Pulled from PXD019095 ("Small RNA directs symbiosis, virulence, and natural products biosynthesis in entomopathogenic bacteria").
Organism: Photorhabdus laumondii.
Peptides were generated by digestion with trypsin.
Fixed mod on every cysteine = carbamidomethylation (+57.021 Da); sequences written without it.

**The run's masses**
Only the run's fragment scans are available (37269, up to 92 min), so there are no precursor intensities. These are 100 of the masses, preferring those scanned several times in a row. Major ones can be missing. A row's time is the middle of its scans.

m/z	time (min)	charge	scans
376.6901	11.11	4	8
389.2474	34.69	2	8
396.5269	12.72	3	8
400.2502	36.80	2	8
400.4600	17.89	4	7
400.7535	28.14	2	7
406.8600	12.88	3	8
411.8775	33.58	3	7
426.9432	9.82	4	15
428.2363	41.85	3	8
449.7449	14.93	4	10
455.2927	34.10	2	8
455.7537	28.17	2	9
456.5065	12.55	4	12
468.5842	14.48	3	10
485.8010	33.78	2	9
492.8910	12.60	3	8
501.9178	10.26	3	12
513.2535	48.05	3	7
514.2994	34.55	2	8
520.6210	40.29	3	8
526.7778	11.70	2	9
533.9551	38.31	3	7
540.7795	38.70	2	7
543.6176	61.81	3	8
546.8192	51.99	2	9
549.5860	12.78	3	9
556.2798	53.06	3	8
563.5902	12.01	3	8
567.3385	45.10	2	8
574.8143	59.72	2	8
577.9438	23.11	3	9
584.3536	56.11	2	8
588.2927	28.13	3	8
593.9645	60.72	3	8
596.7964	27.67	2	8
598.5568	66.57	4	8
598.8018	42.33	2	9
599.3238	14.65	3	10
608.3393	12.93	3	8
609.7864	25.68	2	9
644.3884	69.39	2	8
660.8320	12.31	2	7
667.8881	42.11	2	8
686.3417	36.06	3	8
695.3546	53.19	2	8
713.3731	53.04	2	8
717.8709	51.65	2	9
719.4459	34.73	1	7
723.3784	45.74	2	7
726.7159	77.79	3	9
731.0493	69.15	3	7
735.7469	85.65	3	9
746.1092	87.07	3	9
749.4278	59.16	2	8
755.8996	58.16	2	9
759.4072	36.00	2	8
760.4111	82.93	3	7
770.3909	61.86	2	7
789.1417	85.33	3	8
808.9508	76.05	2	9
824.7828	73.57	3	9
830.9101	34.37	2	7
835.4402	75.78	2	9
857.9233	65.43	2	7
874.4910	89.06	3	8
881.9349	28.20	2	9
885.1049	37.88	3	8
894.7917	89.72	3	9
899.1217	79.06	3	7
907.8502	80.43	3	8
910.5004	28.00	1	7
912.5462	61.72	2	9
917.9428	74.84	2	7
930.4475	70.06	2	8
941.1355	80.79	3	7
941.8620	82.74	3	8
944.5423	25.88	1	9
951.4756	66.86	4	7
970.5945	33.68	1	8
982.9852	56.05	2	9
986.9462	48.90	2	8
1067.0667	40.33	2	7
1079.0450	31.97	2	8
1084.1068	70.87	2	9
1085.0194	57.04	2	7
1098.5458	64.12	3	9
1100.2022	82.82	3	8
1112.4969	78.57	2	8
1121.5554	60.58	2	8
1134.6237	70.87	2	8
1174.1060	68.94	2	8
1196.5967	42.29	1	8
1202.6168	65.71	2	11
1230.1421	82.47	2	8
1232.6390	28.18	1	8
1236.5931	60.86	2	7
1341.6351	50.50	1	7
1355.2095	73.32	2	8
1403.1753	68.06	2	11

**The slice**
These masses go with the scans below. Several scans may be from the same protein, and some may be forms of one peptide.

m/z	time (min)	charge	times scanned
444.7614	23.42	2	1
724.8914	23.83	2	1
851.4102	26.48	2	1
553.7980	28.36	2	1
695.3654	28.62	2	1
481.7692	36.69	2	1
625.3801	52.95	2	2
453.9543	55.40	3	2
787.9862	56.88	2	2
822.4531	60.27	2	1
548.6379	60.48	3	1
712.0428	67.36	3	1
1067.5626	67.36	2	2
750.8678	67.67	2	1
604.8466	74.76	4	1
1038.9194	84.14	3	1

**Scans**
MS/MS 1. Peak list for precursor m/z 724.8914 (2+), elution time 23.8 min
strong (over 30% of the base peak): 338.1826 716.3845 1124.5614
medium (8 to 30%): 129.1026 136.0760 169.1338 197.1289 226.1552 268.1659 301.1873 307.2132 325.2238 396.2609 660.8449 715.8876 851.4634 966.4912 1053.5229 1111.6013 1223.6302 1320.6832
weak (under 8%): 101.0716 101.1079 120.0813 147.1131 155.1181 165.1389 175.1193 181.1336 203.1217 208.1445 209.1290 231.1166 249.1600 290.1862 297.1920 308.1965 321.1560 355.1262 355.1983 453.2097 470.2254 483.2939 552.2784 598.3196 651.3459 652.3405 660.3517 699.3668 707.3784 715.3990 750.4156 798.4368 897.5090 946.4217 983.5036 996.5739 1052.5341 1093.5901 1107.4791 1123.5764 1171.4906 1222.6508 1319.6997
Leading candidate: none found

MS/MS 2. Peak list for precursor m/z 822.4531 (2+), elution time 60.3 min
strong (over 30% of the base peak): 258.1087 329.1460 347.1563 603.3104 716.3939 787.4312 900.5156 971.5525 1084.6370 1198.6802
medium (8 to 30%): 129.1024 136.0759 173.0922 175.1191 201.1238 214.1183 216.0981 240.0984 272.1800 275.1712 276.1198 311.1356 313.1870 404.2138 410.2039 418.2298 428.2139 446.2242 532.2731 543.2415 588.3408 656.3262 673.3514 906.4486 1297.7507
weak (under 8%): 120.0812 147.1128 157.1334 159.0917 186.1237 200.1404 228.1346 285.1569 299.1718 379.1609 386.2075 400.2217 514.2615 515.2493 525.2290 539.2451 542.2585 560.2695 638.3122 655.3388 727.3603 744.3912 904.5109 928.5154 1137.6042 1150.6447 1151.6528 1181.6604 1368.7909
Leading candidate: SSTAVNLALALAQEGAK
Conf.: very strong, 99%
Fragment matches:
ion	m/z
y1	147.1128
y3	275.1712
y4	404.2138
y5	532.2731
y6	603.3104
y7	716.3939
y8	787.4312
y9	900.5156
y10	971.5525
y11	1084.6370
y12	1198.6802
y13	1297.7507
y14	1368.7909
b3	276.1198
b4	347.1563
b5	446.2242
b6	560.2695
b7	673.3514
b8	744.3912
b10	928.5154
y1-H2O	129.1024
y2-H2O	200.1404
y2-NH3	201.1238
y4-H2O	386.2075
y5-H2O	514.2615
y5-NH3	515.2493
y12-NH3	1181.6604
b3-H2O	258.1087
b4-H2O	329.1460
b5-H2O	428.2139
b6-H2O	542.2585
b6-NH3	543.2415
b7-H2O	655.3388
b7-NH3	656.3262
b8-NH3	727.3603
a5	418.2298
int(TA)	173.0922
int(VN-CO)	186.1237
int(VN)	214.1183
int(NL)	228.1346
int(AVN)	285.1569
int(NLA)	299.1718
int(LAQ)	313.1870

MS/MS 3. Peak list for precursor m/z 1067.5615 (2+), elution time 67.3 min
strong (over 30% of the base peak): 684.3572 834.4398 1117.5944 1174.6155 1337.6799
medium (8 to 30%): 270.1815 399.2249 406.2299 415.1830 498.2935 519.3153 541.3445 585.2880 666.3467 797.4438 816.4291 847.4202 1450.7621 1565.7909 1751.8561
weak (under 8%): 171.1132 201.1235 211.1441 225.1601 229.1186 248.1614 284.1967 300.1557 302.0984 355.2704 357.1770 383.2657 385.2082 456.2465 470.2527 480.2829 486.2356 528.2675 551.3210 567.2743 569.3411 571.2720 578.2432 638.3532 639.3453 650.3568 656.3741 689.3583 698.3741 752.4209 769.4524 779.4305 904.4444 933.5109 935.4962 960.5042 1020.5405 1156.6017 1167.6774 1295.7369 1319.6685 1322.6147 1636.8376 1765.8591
Leading candidate: VGILDADIYGPSVPSMLGTTK
Conf.: very strong, 99%
Fragment matches:
ion	m/z
y2	248.1614
y4	406.2299
y5	519.3153
y6	650.3568
y8	834.4398
y9	933.5109
y10	1020.5405
y11	1117.5944
y12	1174.6155
y13	1337.6799
y14	1450.7621
y15	1565.7909
y16	1636.8376
y17	1751.8561
b3	270.1815
b4	383.2657
b5	498.2935
b7	684.3572
b8	797.4438
b9	960.5042
y8-H2O	816.4291
y12-H2O	1156.6017
y13-H2O	1319.6685
b5-H2O	480.2829
b6-H2O	551.3210
b7-H2O	666.3467
b8-H2O	779.4305
a4	355.2704
a8	769.4524
int(GI)	171.1132
int(LD-CO)	201.1235
int(LD)	229.1186
int(GIL)	284.1967
int(LDA)	300.1557
int(DAD)	302.0984
int(GILD)	399.2249
int(LDAD)	415.1830
int(PSMLG)	486.2356

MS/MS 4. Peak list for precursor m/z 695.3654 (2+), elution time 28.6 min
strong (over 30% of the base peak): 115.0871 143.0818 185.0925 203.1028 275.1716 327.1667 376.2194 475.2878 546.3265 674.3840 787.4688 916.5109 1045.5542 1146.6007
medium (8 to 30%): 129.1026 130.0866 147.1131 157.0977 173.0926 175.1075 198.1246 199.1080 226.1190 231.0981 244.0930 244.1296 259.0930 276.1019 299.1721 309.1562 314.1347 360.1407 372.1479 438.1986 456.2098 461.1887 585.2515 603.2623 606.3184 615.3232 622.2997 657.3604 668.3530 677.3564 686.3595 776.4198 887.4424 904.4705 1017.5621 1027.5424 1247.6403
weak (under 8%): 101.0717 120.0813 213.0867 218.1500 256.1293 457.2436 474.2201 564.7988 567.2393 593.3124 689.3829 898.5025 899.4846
Leading candidate: AATTEELQAVTGAK
Conf.: very strong, 99%
Fragment matches:
ion	m/z
y1	147.1131
y2	218.1500
y3	275.1716
y4	376.2194
y5	475.2878
y6	546.3265
y7	674.3840
y8	787.4688
y9	916.5109
y10	1045.5542
y11	1146.6007
y12	1247.6403
b2	143.0818
b3	244.1296
b5	474.2201
b6	603.2623
y1-H2O	129.1026
y1-NH3	130.0866
y7-NH3	657.3604
y9-H2O	898.5025
y9-NH3	899.4846
y10-H2O	1027.5424
y11-H2O 2+	564.7988
y12-H2O 2+	615.3232
b3-H2O	226.1190
b4-H2O	327.1667
b5-H2O	456.2098
b6-H2O	585.2515
a2	115.0871
parent-H2O 2+	686.3595
int(AT)	173.0926
int(TT-CO)	175.1075
int(TT-H2O)	185.0925
int(TT)	203.1028
int(TE-H2O)	213.0867
int(TE)	231.0981
int(EE)	259.0930
int(QAV)	299.1721
int(TEE)	360.1407
int(TTEE)	461.1887
imm Q	101.0717

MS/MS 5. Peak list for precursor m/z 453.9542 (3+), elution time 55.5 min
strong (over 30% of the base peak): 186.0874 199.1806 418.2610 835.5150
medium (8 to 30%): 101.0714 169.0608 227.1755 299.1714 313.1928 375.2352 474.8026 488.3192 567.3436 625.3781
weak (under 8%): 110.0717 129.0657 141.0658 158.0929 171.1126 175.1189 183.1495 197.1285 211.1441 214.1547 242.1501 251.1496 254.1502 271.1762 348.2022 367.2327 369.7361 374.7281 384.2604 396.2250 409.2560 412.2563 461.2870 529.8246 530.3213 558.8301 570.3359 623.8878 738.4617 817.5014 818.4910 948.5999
Leading candidate: LLGQIPLHISLR
Conf.: very strong, 99%
Fragment matches:
ion	m/z
y1	175.1189
y3	375.2352
y4	488.3192
y5	625.3781
y5 2+	313.1928
y6	738.4617
y6 2+	369.7361
y7	835.5150
y7 2+	418.2610
y8	948.5999
y8 2+	474.8026
y10 2+	567.3436
y11 2+	623.8878
b2	227.1755
b4	412.2563
y1-NH3	158.0929
y2-NH3	271.1762
y7-H2O	817.5014
y7-NH3	818.4910
y7-H2O 2+	409.2560
y9-H2O 2+	529.8246
y9-NH3 2+	530.3213
y10-NH3 2+	558.8301
a2	199.1806
a4	384.2604
int(LG)	171.1126
int(IP-CO)	183.1495
int(GQ)	186.0874
int(IP)	211.1441
int(QI-CO)	214.1547
int(QI)	242.1501
int(LH)	251.1496
int(LGQ)	299.1714
int(PLH)	348.2022
int(GQIP)	396.2250
int(IPLH)	461.2870
imm Q	101.0714
imm H	110.0717

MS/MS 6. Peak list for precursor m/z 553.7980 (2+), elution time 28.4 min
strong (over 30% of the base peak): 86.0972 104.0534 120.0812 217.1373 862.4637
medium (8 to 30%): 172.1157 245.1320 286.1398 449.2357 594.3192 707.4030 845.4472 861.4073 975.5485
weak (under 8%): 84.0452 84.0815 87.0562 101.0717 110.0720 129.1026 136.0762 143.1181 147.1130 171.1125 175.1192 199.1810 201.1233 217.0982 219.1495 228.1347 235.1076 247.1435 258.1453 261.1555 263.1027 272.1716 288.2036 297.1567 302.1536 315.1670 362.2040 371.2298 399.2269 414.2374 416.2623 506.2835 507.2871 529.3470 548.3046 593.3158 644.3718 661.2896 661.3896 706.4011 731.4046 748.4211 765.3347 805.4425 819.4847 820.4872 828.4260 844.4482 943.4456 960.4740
Leading candidate: MLGGSLVSTNK
Conf.: very strong, 99%
Fragment matches:
ion	m/z
y1	147.1130
y2	261.1555
y3	362.2040
y4	449.2357
y5	548.3046
y6	661.3896
y7	748.4211
y8	805.4425
y9	862.4637
y10	975.5485
b2	245.1320
b3	302.1536
b10	960.4740
y1-H2O	129.1026
y9-H2O	844.4482
b9-H2O	828.4260
a2	217.1373
int(LG-CO)	143.1181
int(LG)	171.1125
int(SL)	201.1233
int(LGG)	228.1347
int(GSL)	258.1453
int(LGGS)	315.1670
imm K-NH3	84.0815
imm L/I	86.0972
imm N	87.0562
imm M	104.0534
Probable co-eluting peptide: FDNSDIQLR (2+), giving y1 175.1192, b2 263.1027, y2 288.2036, y3 416.2623, y4 529.3470, y5 644.3718, y6 731.4046, y7 845.4472

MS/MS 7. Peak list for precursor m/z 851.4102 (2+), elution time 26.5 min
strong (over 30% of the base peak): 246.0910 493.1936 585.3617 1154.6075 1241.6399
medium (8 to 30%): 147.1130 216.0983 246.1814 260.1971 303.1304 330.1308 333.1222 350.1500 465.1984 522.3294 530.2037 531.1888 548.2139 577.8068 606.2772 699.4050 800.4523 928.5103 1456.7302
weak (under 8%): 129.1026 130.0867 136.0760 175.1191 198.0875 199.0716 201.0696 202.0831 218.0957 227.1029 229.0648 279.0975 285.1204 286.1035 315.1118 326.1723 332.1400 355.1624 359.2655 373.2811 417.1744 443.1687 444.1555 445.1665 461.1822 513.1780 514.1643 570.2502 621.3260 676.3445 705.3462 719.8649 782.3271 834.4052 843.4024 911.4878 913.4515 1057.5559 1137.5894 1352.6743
Leading candidate: MNSQSPEQTNPDLLK
Conf.: very strong, 99%
Fragment matches:
ion	m/z
y1	147.1130
y2	260.1971
y3	373.2811
y5	585.3617
y6	699.4050
y7	800.4523
y8	928.5103
y9	1057.5559
y10	1154.6075
y10 2+	577.8068
y11	1241.6399
y11 2+	621.3260
y13	1456.7302
b2	246.0910
b3	333.1222
b4	461.1822
b5	548.2139
y1-H2O	129.1026
y1-NH3	130.0867
y8-NH3	911.4878
y10-NH3	1137.5894
y12-NH3	1352.6743
y12-H2O 2+	676.3445
y13-H2O 2+	719.8649
b2-NH3	229.0648
b3-H2O	315.1118
b4-H2O	443.1687
b4-NH3	444.1555
b5-H2O	530.2037
b5-NH3	531.1888
a2	218.0957
int(SQ-H2O)	198.0875
int(NS)	202.0831
int(SQ)	216.0983
int(PE)	227.1029
int(SQS-H2O)	285.1204
int(SQS)	303.1304
int(PDL)	326.1723
int(PEQ)	355.1624
int(NSQS)	417.1744
int(PEQTN)	570.2502
b4-NH3 13C	445.1665

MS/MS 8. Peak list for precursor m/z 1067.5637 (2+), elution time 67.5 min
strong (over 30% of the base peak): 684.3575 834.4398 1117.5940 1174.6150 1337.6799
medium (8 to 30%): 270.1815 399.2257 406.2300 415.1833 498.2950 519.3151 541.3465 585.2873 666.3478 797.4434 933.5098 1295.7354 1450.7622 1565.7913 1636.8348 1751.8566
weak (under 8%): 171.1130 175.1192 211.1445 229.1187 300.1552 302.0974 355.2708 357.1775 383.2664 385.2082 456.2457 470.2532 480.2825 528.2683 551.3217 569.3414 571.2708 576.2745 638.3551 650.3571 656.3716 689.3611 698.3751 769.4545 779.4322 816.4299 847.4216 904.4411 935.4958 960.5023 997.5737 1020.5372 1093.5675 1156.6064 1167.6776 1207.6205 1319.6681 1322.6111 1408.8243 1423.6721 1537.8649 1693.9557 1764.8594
Same precursor as scan 3 and at about the same time. Shared peaks include that scan's y10, y11, y12, y13, y14, y15, y16 and y17.
Leading candidate: VGILDADIYGPSVPSMLGTTK
Conf.: very strong, 99%
Fragment matches:
ion	m/z
y4	406.2300
y5	519.3151
y6	650.3571
y8	834.4398
y9	933.5098
y10	1020.5372
y11	1117.5940
y12	1174.6150
y13	1337.6799
y14	1450.7622
y15	1565.7913
y16	1636.8348
y17	1751.8566
b3	270.1815
b4	383.2664
b5	498.2950
b7	684.3575
b8	797.4434
b9	960.5023
y8-H2O	816.4299
y12-H2O	1156.6064
y13-H2O	1319.6681
b5-H2O	480.2825
b6-H2O	551.3217
b7-H2O	666.3478
b8-H2O	779.4322
a4	355.2708
a7	656.3716
a8	769.4545
int(GI)	171.1130
int(LD)	229.1187
int(LDA)	300.1552
int(DAD)	302.0974
int(GILD)	399.2257
int(LDAD)	415.1833

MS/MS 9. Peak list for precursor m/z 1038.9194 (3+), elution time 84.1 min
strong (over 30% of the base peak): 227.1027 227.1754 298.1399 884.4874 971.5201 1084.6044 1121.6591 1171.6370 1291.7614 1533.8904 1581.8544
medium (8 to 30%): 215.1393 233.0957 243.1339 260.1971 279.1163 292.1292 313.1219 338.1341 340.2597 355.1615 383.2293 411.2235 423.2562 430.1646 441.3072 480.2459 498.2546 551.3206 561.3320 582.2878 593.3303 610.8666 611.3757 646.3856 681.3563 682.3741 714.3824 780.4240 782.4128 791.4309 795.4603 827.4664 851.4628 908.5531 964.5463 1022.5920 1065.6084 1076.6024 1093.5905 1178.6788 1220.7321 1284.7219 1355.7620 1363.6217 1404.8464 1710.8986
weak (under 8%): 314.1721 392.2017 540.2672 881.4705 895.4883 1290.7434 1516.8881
Leading candidate: ILLTPEQLNVVALEPEALSISGLYQYIK
Conf.: very strong, 99%
Fragment matches:
ion	m/z
y2	260.1971
y3	423.2562
y4	551.3206
y5	714.3824
y6	827.4664
y7	884.4874
y8	971.5201
y9	1084.6044
y10	1171.6370
y11	1284.7219
y12	1355.7620
y14	1581.8544
y14 2+	791.4309
y15	1710.8986
b2	227.1754
b3	340.2597
b4	441.3072
b7	795.4603
b8	908.5531
b9	1022.5920
b10	1121.6591
b11	1220.7321
b12	1291.7614
b13	1404.8464
b14	1533.8904
int(LT)	215.1393
int(PE)	227.1027
int(LE)	243.1339
int(YQ)	292.1292
int(PEA)	298.1399
int(ALE)	314.1721
int(PEQ)	355.1615
int(ALEP)	411.2235
int(PEALS)	498.2546
int(PEQLN)	582.2878
int(PEQLNV)	681.3563

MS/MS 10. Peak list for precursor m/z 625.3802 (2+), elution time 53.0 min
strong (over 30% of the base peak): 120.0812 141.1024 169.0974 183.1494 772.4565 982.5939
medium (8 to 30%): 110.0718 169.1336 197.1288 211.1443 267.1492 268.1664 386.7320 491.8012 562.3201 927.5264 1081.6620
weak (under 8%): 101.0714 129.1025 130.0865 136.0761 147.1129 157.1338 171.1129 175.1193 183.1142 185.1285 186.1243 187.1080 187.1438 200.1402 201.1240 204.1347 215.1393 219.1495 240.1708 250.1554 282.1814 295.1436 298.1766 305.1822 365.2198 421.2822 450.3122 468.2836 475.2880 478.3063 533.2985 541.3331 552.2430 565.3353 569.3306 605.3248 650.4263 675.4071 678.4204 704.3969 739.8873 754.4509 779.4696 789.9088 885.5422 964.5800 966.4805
Leading candidate: APVPLPISGLTGK
Conf.: very strong, 99%
Fragment matches:
ion	m/z
y1	147.1129
y2	204.1347
y3	305.1822
y5	475.2880
y6	562.3201
y7	675.4071
y8	772.4565
y8 2+	386.7320
y9	885.5422
y10	982.5939
y10 2+	491.8012
y11	1081.6620
y11 2+	541.3331
b2	169.0974
b3	268.1664
b4	365.2198
b5	478.3063
y1-H2O	129.1025
y1-NH3	130.0865
y2-H2O	186.1243
y2-NH3	187.1080
y8-H2O	754.4509
y10-H2O	964.5800
b3-H2O	250.1554
a2	141.1024
a3	240.1708
a5	450.3122
int(PV-CO)	169.1336
int(GL)	171.1129
int(IS-H2O)	183.1142
int(PL-CO)	183.1494
int(LT-CO)	187.1438
int(PV)	197.1288
int(IS)	201.1240
int(PL)	211.1443
int(LT)	215.1393
int(PIS)	298.1766
int(PLPI)	421.2822
int(PISGL)	468.2836
int(PLPISG)	565.3353
int(PISGLT)	569.3306

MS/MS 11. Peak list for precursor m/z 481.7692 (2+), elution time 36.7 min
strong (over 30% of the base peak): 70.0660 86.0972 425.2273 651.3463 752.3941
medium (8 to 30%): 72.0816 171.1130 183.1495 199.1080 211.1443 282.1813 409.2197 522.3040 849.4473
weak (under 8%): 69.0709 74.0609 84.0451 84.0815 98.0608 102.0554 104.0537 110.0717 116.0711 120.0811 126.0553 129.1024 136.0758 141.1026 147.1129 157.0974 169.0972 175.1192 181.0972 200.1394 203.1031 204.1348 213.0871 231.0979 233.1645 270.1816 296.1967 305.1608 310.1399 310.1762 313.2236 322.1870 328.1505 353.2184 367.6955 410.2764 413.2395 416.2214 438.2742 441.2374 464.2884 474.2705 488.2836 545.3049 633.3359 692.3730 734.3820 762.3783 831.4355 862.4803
Leading candidate: IPTEISFR
Conf.: very strong, 99%
Fragment matches:
ion	m/z
y1	175.1192
y2	322.1870
y3	409.2197
y4	522.3040
y5	651.3463
y6	752.3941
y7	849.4473
y7 2+	425.2273
b2	211.1443
b4	441.2374
y2-NH3	305.1608
y5-H2O	633.3359
y6-H2O	734.3820
y6-H2O 2+	367.6955
y7-H2O	831.4355
y7-H2O 2+	416.2214
a2	183.1495
a4	413.2395
int(PT-CO)	171.1130
int(PT-H2O)	181.0972
int(PT)	199.1080
int(TE-CO)	203.1031
int(TE-H2O)	213.0871
int(TE)	231.0979
int(PTE-H2O)	310.1399
int(PTE)	328.1505
imm P	70.0660
imm T	74.0609
imm E-H2O	84.0451
imm L/I	86.0972
imm E	102.0554
imm F	120.0811
Probable co-eluting peptide: VGLFGGAGVGK (2+), giving y1 147.1129, b2 157.0974, y2 204.1348, b3 270.1816, b5 474.2705, y6 488.2836, y7 545.3049, y8 692.3730, y10 862.4803

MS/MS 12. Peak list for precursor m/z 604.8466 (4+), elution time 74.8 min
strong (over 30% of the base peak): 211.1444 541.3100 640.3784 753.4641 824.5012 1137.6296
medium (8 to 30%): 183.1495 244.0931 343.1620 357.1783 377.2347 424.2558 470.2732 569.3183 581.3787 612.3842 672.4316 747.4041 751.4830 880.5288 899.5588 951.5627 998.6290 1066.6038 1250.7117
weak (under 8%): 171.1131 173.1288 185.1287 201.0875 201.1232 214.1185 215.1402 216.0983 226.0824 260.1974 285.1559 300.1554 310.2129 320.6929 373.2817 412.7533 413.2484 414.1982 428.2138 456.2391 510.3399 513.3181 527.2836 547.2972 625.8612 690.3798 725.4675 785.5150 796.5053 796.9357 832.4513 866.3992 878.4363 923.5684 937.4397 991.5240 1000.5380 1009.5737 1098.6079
Leading candidate: RAEIAVIAVNELADAEGIAHLLK
Conf.: very strong, 99%
Fragment matches:
ion	m/z
y2	260.1974
y3	373.2817
y4	510.3399
y5	581.3787
y7	751.4830
y8	880.5288
y9	951.5627
y11	1137.6296
y11 2+	569.3183
y12	1250.7117
y12 2+	625.8612
y13 2+	690.3798
y14 2+	747.4041
y15 2+	796.9357
y16 2+	832.4513
b4	470.2732
b5	541.3100
b6	640.3784
b6 2+	320.6929
b7	753.4641
b7 2+	377.2347
b8	824.5012
b8 2+	412.7533
b9	923.5684
a5	513.3181
a6	612.3842
a7	725.4675
a8	796.5053
int(AV)	171.1131
int(IA)	185.1287
int(AE)	201.0875
int(VN)	214.1185
int(NE-CO)	216.0983
int(NE-H2O)	226.0824
int(NE)	244.0931
int(AVN)	285.1559
int(LAD)	300.1554
int(VNE)	343.1620
int(NEL)	357.1783
int(AVNE)	414.1982
int(NELA)	428.2138
int(VNEL)	456.2391
b8 2+ 13C	413.2484

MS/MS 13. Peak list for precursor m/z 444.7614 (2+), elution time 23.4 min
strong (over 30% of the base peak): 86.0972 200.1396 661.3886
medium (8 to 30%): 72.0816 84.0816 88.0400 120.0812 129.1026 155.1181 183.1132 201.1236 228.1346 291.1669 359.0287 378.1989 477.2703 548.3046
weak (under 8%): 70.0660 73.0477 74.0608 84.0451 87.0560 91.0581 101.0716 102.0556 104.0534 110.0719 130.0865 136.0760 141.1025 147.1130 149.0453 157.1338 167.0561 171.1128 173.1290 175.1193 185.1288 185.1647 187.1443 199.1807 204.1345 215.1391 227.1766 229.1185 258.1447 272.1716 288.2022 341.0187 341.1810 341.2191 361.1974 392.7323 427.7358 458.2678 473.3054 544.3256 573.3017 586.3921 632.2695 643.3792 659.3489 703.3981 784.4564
Leading candidate: NILAVSSGK
Conf.: very strong, 99%
Fragment matches:
ion	m/z
y1	147.1130
y2	204.1345
y3	291.1669
y4	378.1989
y5	477.2703
y6	548.3046
y7	661.3886
b2	228.1346
b3	341.2191
y1-H2O	129.1026
y1-NH3	130.0865
y7-H2O	643.3792
a1	87.0560
a2	200.1396
int(LA-CO)	157.1338
int(AV)	171.1128
int(LA)	185.1288
int(IL-CO)	199.1807
int(IL)	227.1766
int(AVS)	258.1447
imm V	72.0816
imm K-NH3	84.0816
imm L/I	86.0972

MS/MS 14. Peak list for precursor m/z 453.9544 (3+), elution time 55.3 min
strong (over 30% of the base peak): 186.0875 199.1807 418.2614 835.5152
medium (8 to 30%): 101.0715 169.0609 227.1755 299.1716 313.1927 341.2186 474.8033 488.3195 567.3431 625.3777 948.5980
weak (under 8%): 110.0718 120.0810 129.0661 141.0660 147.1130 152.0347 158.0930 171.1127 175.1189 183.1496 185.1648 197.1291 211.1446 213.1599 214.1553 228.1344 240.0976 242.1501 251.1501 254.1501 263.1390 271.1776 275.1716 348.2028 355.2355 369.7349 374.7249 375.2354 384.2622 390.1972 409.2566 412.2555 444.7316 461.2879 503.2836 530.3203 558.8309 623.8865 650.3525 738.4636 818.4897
The same precursor as scan 5 and at about the same time. Shared peaks include scan 5's y6, y6 2+, y7, y7 2+, y8, y8 2+, y10 2+ and y11 2+.
Leading candidate: LLGQIPLHISLR
Conf.: very strong, 99%
Fragment matches:
ion	m/z
y1	175.1189
y3	375.2354
y4	488.3195
y5	625.3777
y5 2+	313.1927
y6	738.4636
y6 2+	369.7349
y7	835.5152
y7 2+	418.2614
y8	948.5980
y8 2+	474.8033
y10 2+	567.3431
y11 2+	623.8865
b2	227.1755
b4	412.2555
y1-NH3	158.0930
y2-NH3	271.1776
y7-NH3	818.4897
y7-H2O 2+	409.2566
y9-NH3 2+	530.3203
y10-NH3 2+	558.8309
a2	199.1807
a4	384.2622
int(LG)	171.1127
int(IP-CO)	183.1496
int(GQ)	186.0875
int(IP)	211.1446
int(QI-CO)	214.1553
int(QI)	242.1501
int(LH)	251.1501
int(LGQ)	299.1716
int(PLH)	348.2028
int(IPLH)	461.2879
imm Q	101.0715
imm H	110.0718

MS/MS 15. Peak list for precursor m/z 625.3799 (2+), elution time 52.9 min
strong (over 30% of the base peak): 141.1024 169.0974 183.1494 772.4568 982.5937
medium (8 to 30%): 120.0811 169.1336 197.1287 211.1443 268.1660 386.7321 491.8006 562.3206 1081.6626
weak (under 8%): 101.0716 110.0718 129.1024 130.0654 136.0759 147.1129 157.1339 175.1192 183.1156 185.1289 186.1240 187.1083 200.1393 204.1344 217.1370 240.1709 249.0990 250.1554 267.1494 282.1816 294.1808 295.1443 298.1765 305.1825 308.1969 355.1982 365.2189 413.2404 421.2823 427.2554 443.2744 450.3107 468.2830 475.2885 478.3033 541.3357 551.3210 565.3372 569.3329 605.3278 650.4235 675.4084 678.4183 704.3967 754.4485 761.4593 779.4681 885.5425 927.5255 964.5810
Same precursor as scan 10 and at about the same time. The peaks in common include scan 10's y7, y8, y8 2+, y9, y10, y10 2+, y11 and y11 2+.
Leading candidate: APVPLPISGLTGK
Conf.: very strong, 99%
Fragment matches:
ion	m/z
y1	147.1129
y2	204.1344
y3	305.1825
y5	475.2885
y6	562.3206
y7	675.4084
y8	772.4568
y8 2+	386.7321
y9	885.5425
y9 2+	443.2744
y10	982.5937
y10 2+	491.8006
y11	1081.6626
y11 2+	541.3357
b2	169.0974
b3	268.1660
b4	365.2189
b5	478.3033
y1-H2O	129.1024
y2-H2O	186.1240
y2-NH3	187.1083
y8-H2O	754.4485
y10-H2O	964.5810
b3-H2O	250.1554
a2	141.1024
a3	240.1709
a5	450.3107
int(PV-CO)	169.1336
int(PL-CO)	183.1494
int(PV)	197.1287
int(PL)	211.1443
int(PVP)	294.1808
int(PIS)	298.1765
int(PLP)	308.1969
int(PISG)	355.1982
int(PLPI)	421.2823
int(PISGL)	468.2830
int(PLPISG)	565.3372
int(PISGLT)	569.3329

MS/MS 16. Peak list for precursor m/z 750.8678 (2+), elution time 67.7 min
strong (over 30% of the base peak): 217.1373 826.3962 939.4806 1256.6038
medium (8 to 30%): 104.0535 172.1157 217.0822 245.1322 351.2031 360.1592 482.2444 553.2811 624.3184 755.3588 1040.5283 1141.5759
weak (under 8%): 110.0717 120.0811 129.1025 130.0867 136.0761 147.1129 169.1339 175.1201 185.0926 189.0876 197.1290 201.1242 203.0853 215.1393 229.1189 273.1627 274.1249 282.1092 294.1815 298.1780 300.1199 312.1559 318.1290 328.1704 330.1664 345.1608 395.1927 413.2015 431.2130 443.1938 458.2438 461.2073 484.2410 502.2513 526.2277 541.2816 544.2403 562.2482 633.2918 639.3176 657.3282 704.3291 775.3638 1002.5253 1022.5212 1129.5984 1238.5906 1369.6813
Leading candidate: MLDTTLAMAAMGFK
Conf.: very strong, 99%
Fragment matches:
ion	m/z
y1	147.1129
y2	294.1815
y3	351.2031
y4	482.2444
y5	553.2811
y6	624.3184
y7	755.3588
y8	826.3962
y9	939.4806
y10	1040.5283
y11	1141.5759
y12	1256.6038
y13	1369.6813
b2	245.1322
b3	360.1592
b4	461.2073
y1-H2O	129.1025
y1-NH3	130.0867
y10-H2O	1022.5212
y12-H2O	1238.5906
b4-H2O	443.1938
b5-H2O	544.2403
b6-H2O	657.3282
a2	217.1373
int(DT-CO)	189.0876
int(TL-H2O)	197.1290
int(LD-CO)	201.1242
int(AM)	203.0853
int(TL)	215.1393
int(DT)	217.0822
int(LD)	229.1189
int(AMA)	274.1249
int(DTT-H2O)	300.1199
int(LDT-H2O)	312.1559
int(DTT)	318.1290
int(LDT)	330.1664
int(AMAA)	345.1608
int(LDTT)	431.2130
imm M	104.0535
imm F	120.0811

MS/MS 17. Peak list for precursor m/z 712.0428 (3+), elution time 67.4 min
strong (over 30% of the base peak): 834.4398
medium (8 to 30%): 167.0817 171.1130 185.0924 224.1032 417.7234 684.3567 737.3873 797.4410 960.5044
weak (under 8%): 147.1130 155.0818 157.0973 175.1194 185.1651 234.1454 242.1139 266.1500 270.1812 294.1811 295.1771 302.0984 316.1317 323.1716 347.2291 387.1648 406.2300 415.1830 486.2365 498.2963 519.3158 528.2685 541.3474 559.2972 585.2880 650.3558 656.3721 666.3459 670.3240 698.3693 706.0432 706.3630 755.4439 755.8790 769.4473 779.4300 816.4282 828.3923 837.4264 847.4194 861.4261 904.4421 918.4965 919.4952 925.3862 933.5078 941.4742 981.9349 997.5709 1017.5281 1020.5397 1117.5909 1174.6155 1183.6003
The same neutral mass as scan 3, at another charge and at about the same time. Recurring here: that scan's y4, y5, y6, y8, y9, y10, y11 and y12.
Leading candidate: VGILDADIYGPSVPSMLGTTK
Conf.: very strong, 99%
Fragment matches:
ion	m/z
y1	147.1130
y4	406.2300
y5	519.3158
y6	650.3558
y7	737.3873
y8	834.4398
y8 2+	417.7234
y9	933.5078
y10	1020.5397
y11	1117.5909
y11 2+	559.2972
y12	1174.6155
b2	157.0973
b3	270.1812
b5	498.2963
b7	684.3567
b8	797.4410
b9	960.5044
b10	1017.5281
y8-H2O	816.4282
b7-H2O	666.3459
b8-H2O	779.4300
b12-H2O	1183.6003
a8	769.4473
parent-H2O 3+	706.0432
parent-NH3 3+	706.3630
int(GP)	155.0818
int(PS-H2O)	167.0817
int(GI)	171.1130
int(PS)	185.0924
int(GPS-H2O)	224.1032
int(GPS)	242.1139
int(DAD)	302.0984
int(PSM)	316.1317
int(LDAD)	415.1830
int(PSMLG)	486.2365

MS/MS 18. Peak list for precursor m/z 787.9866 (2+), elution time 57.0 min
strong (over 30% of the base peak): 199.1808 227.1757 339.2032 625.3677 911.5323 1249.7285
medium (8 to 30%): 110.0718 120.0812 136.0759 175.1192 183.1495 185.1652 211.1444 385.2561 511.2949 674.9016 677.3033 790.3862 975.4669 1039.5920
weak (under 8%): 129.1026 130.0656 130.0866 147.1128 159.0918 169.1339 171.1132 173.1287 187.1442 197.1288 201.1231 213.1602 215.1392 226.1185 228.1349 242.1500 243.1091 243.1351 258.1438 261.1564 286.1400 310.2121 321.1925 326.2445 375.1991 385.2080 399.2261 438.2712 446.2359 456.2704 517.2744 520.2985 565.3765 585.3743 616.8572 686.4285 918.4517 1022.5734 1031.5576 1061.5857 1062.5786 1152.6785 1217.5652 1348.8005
Leading candidate: ILVPIQPQTSIPIR
Conf.: very strong, 99%
Fragment matches:
ion	m/z
y1	175.1192
y3	385.2561
y5	585.3743
y8	911.5323
y8 2+	456.2704
y9	1039.5920
y9 2+	520.2985
y10	1152.6785
y11	1249.7285
y11 2+	625.3677
y12	1348.8005
y12 2+	674.9016
b2	227.1757
b3	326.2445
y7-NH3 2+	399.2261
y9-NH3	1022.5734
y9-H2O 2+	511.2949
y11-NH3 2+	616.8572
a2	199.1808
int(VP-CO)	169.1339
int(SI-CO)	173.1287
int(PI-CO)	183.1495
int(LV-CO)	185.1652
int(VP)	197.1288
int(SI)	201.1231
int(PI)	211.1444
int(LV)	213.1602
int(QP)	226.1185
int(IQ)	242.1500
int(LVP)	310.2121
int(PIQ)	339.2032
int(VPIQ)	438.2712

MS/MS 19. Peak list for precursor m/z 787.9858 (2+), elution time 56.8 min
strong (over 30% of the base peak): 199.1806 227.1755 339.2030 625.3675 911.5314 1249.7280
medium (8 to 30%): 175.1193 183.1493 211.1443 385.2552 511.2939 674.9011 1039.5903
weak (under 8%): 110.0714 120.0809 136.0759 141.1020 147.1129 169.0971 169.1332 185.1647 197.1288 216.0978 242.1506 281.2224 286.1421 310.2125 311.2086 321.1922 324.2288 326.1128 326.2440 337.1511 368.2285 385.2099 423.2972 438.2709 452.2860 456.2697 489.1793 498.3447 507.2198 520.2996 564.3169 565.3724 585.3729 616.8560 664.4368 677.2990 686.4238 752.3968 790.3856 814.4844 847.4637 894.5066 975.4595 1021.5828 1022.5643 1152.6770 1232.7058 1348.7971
The same precursor as scan 18 and at about the same time. Recurring here: that scan's y8 2+, y9, y9 2+, y10, y11, y11 2+, y12 and y12 2+.
Leading candidate: ILVPIQPQTSIPIR
Conf.: very strong, 99%
Fragment matches:
ion	m/z
y1	175.1193
y3	385.2552
y4	498.3447
y5	585.3729
y6	686.4238
y7	814.4844
y8	911.5314
y8 2+	456.2697
y9	1039.5903
y9 2+	520.2996
y10	1152.6770
y11	1249.7280
y11 2+	625.3675
y12	1348.7971
y12 2+	674.9011
b2	227.1755
b3	326.2440
b4	423.2972
b6	664.4368
y3-NH3	368.2285
y8-NH3	894.5066
y9-H2O	1021.5828
y9-NH3	1022.5643
y9-H2O 2+	511.2939
y11-NH3	1232.7058
y11-NH3 2+	616.8560
a2	199.1806
int(VP-CO)	169.1332
int(PI-CO)	183.1493
int(VP)	197.1288
int(PI)	211.1443
int(IQ)	242.1506
int(LVP)	310.2125
int(IPI)	324.2288
int(PIQ)	339.2030
int(VPIQ)	438.2709
int(PIQPQ)	564.3169

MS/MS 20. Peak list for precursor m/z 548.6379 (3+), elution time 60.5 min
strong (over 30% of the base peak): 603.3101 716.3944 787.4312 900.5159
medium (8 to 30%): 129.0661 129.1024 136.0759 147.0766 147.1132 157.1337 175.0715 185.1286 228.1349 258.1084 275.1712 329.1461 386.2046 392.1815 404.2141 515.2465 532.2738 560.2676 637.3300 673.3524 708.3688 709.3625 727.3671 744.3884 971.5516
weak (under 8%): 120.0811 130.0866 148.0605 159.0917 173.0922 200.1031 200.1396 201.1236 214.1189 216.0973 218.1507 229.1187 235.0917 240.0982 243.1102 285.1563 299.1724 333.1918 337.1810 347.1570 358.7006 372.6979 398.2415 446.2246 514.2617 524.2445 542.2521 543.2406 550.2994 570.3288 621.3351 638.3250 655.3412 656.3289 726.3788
Same neutral mass as scan 2, in a different charge state and at about the same time. Recurring here: that scan's y3, y4, y5, y6, y7, y8, y9 and y10.
Leading candidate: SSTAVNLALALAQEGAK
Conf.: very strong, 99%
Fragment matches:
ion	m/z
y1	147.1132
y2	218.1507
y3	275.1712
y4	404.2141
y5	532.2738
y6	603.3101
y7	716.3944
y7 2+	358.7006
y8	787.4312
y9	900.5159
y10	971.5516
b2	175.0715
b4	347.1570
b5	446.2246
b6	560.2676
b7	673.3524
b8	744.3884
y1-H2O	129.1024
y1-NH3	130.0866
y2-H2O	200.1396
y2-NH3	201.1236
y4-H2O	386.2046
y5-H2O	514.2617
y5-NH3	515.2465
b3-H2O	258.1084
b4-H2O	329.1461
b6-H2O	542.2521
b6-NH3	543.2406
b7-H2O	655.3412
b7-NH3	656.3289
b8-H2O	726.3788
b8-NH3	727.3671
a2	147.0766
int(GA)	129.0661
int(LA-CO)	157.1337
int(TA)	173.0922
int(LA)	185.1286
int(AQ)	200.1031
int(VN)	214.1189
int(NL)	228.1349
int(AVN)	285.1563
int(NLA)	299.1724
int(AVNL)	398.2415

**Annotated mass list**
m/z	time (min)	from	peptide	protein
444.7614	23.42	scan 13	NILAVSSGK	apbC
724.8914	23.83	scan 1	unlabelled	-
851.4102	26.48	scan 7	MNSQSPEQTNPDLLK	apbC
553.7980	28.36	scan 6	MLGGSLVSTNK	lptG
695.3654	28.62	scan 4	AATTEELQAVTGAK	apbC
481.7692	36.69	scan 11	IPTEISFR	apbC
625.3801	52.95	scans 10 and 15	APVPLPISGLTGK	S8 family serine peptidase (A0A6L9JS33)
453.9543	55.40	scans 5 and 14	LLGQIPLHISLR	apbC
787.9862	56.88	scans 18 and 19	ILVPIQPQTSIPIR	S8 family serine peptidase (A0A6L9JS33)
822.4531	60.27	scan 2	SSTAVNLALALAQEGAK	apbC
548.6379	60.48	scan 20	SSTAVNLALALAQEGAK	apbC
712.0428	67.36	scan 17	VGILDADIYGPSVPSMLGTTK	apbC
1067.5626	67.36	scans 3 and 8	VGILDADIYGPSVPSMLGTTK	apbC
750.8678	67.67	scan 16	MLDTTLAMAAMGFK	epd
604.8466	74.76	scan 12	RAEIAVIAVNELADAEGIAHLLK	epd
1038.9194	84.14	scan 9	ILLTPEQLNVVALEPEALSISGLYQYIK	lptG

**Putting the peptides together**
- Scans 2, 3, 4, 5, 7, 8, 11, 13, 14, 17 and 20: 7 peptides of Iron-sulfur cluster carrier protein (apbC, A0A6L9JHI3). These scans cover residues 1-15, 69-82, 109-117, 123-160, 310-321 and 361-368 of its 370 residues.
- Scans 6 and 9: 2 peptides of LPS export ABC transporter permease LptG (lptG, A0A6L9JM88). These scans cover residues 138-148 and 230-257 of its 359 residues.
- Scans 10, 15, 18 and 19: 2 peptides of S8 family serine peptidase (GPY51_10405, A0A6L9JS33). These scans cover residues 579-591 and 727-740 of its 741 residues.
- Scans 12 and 16: 2 peptides of D-erythrose-4-phosphate dehydrogenase (epd, Q7N7Z6). These scans cover residues 27-49 and 326-339 of its 339 residues.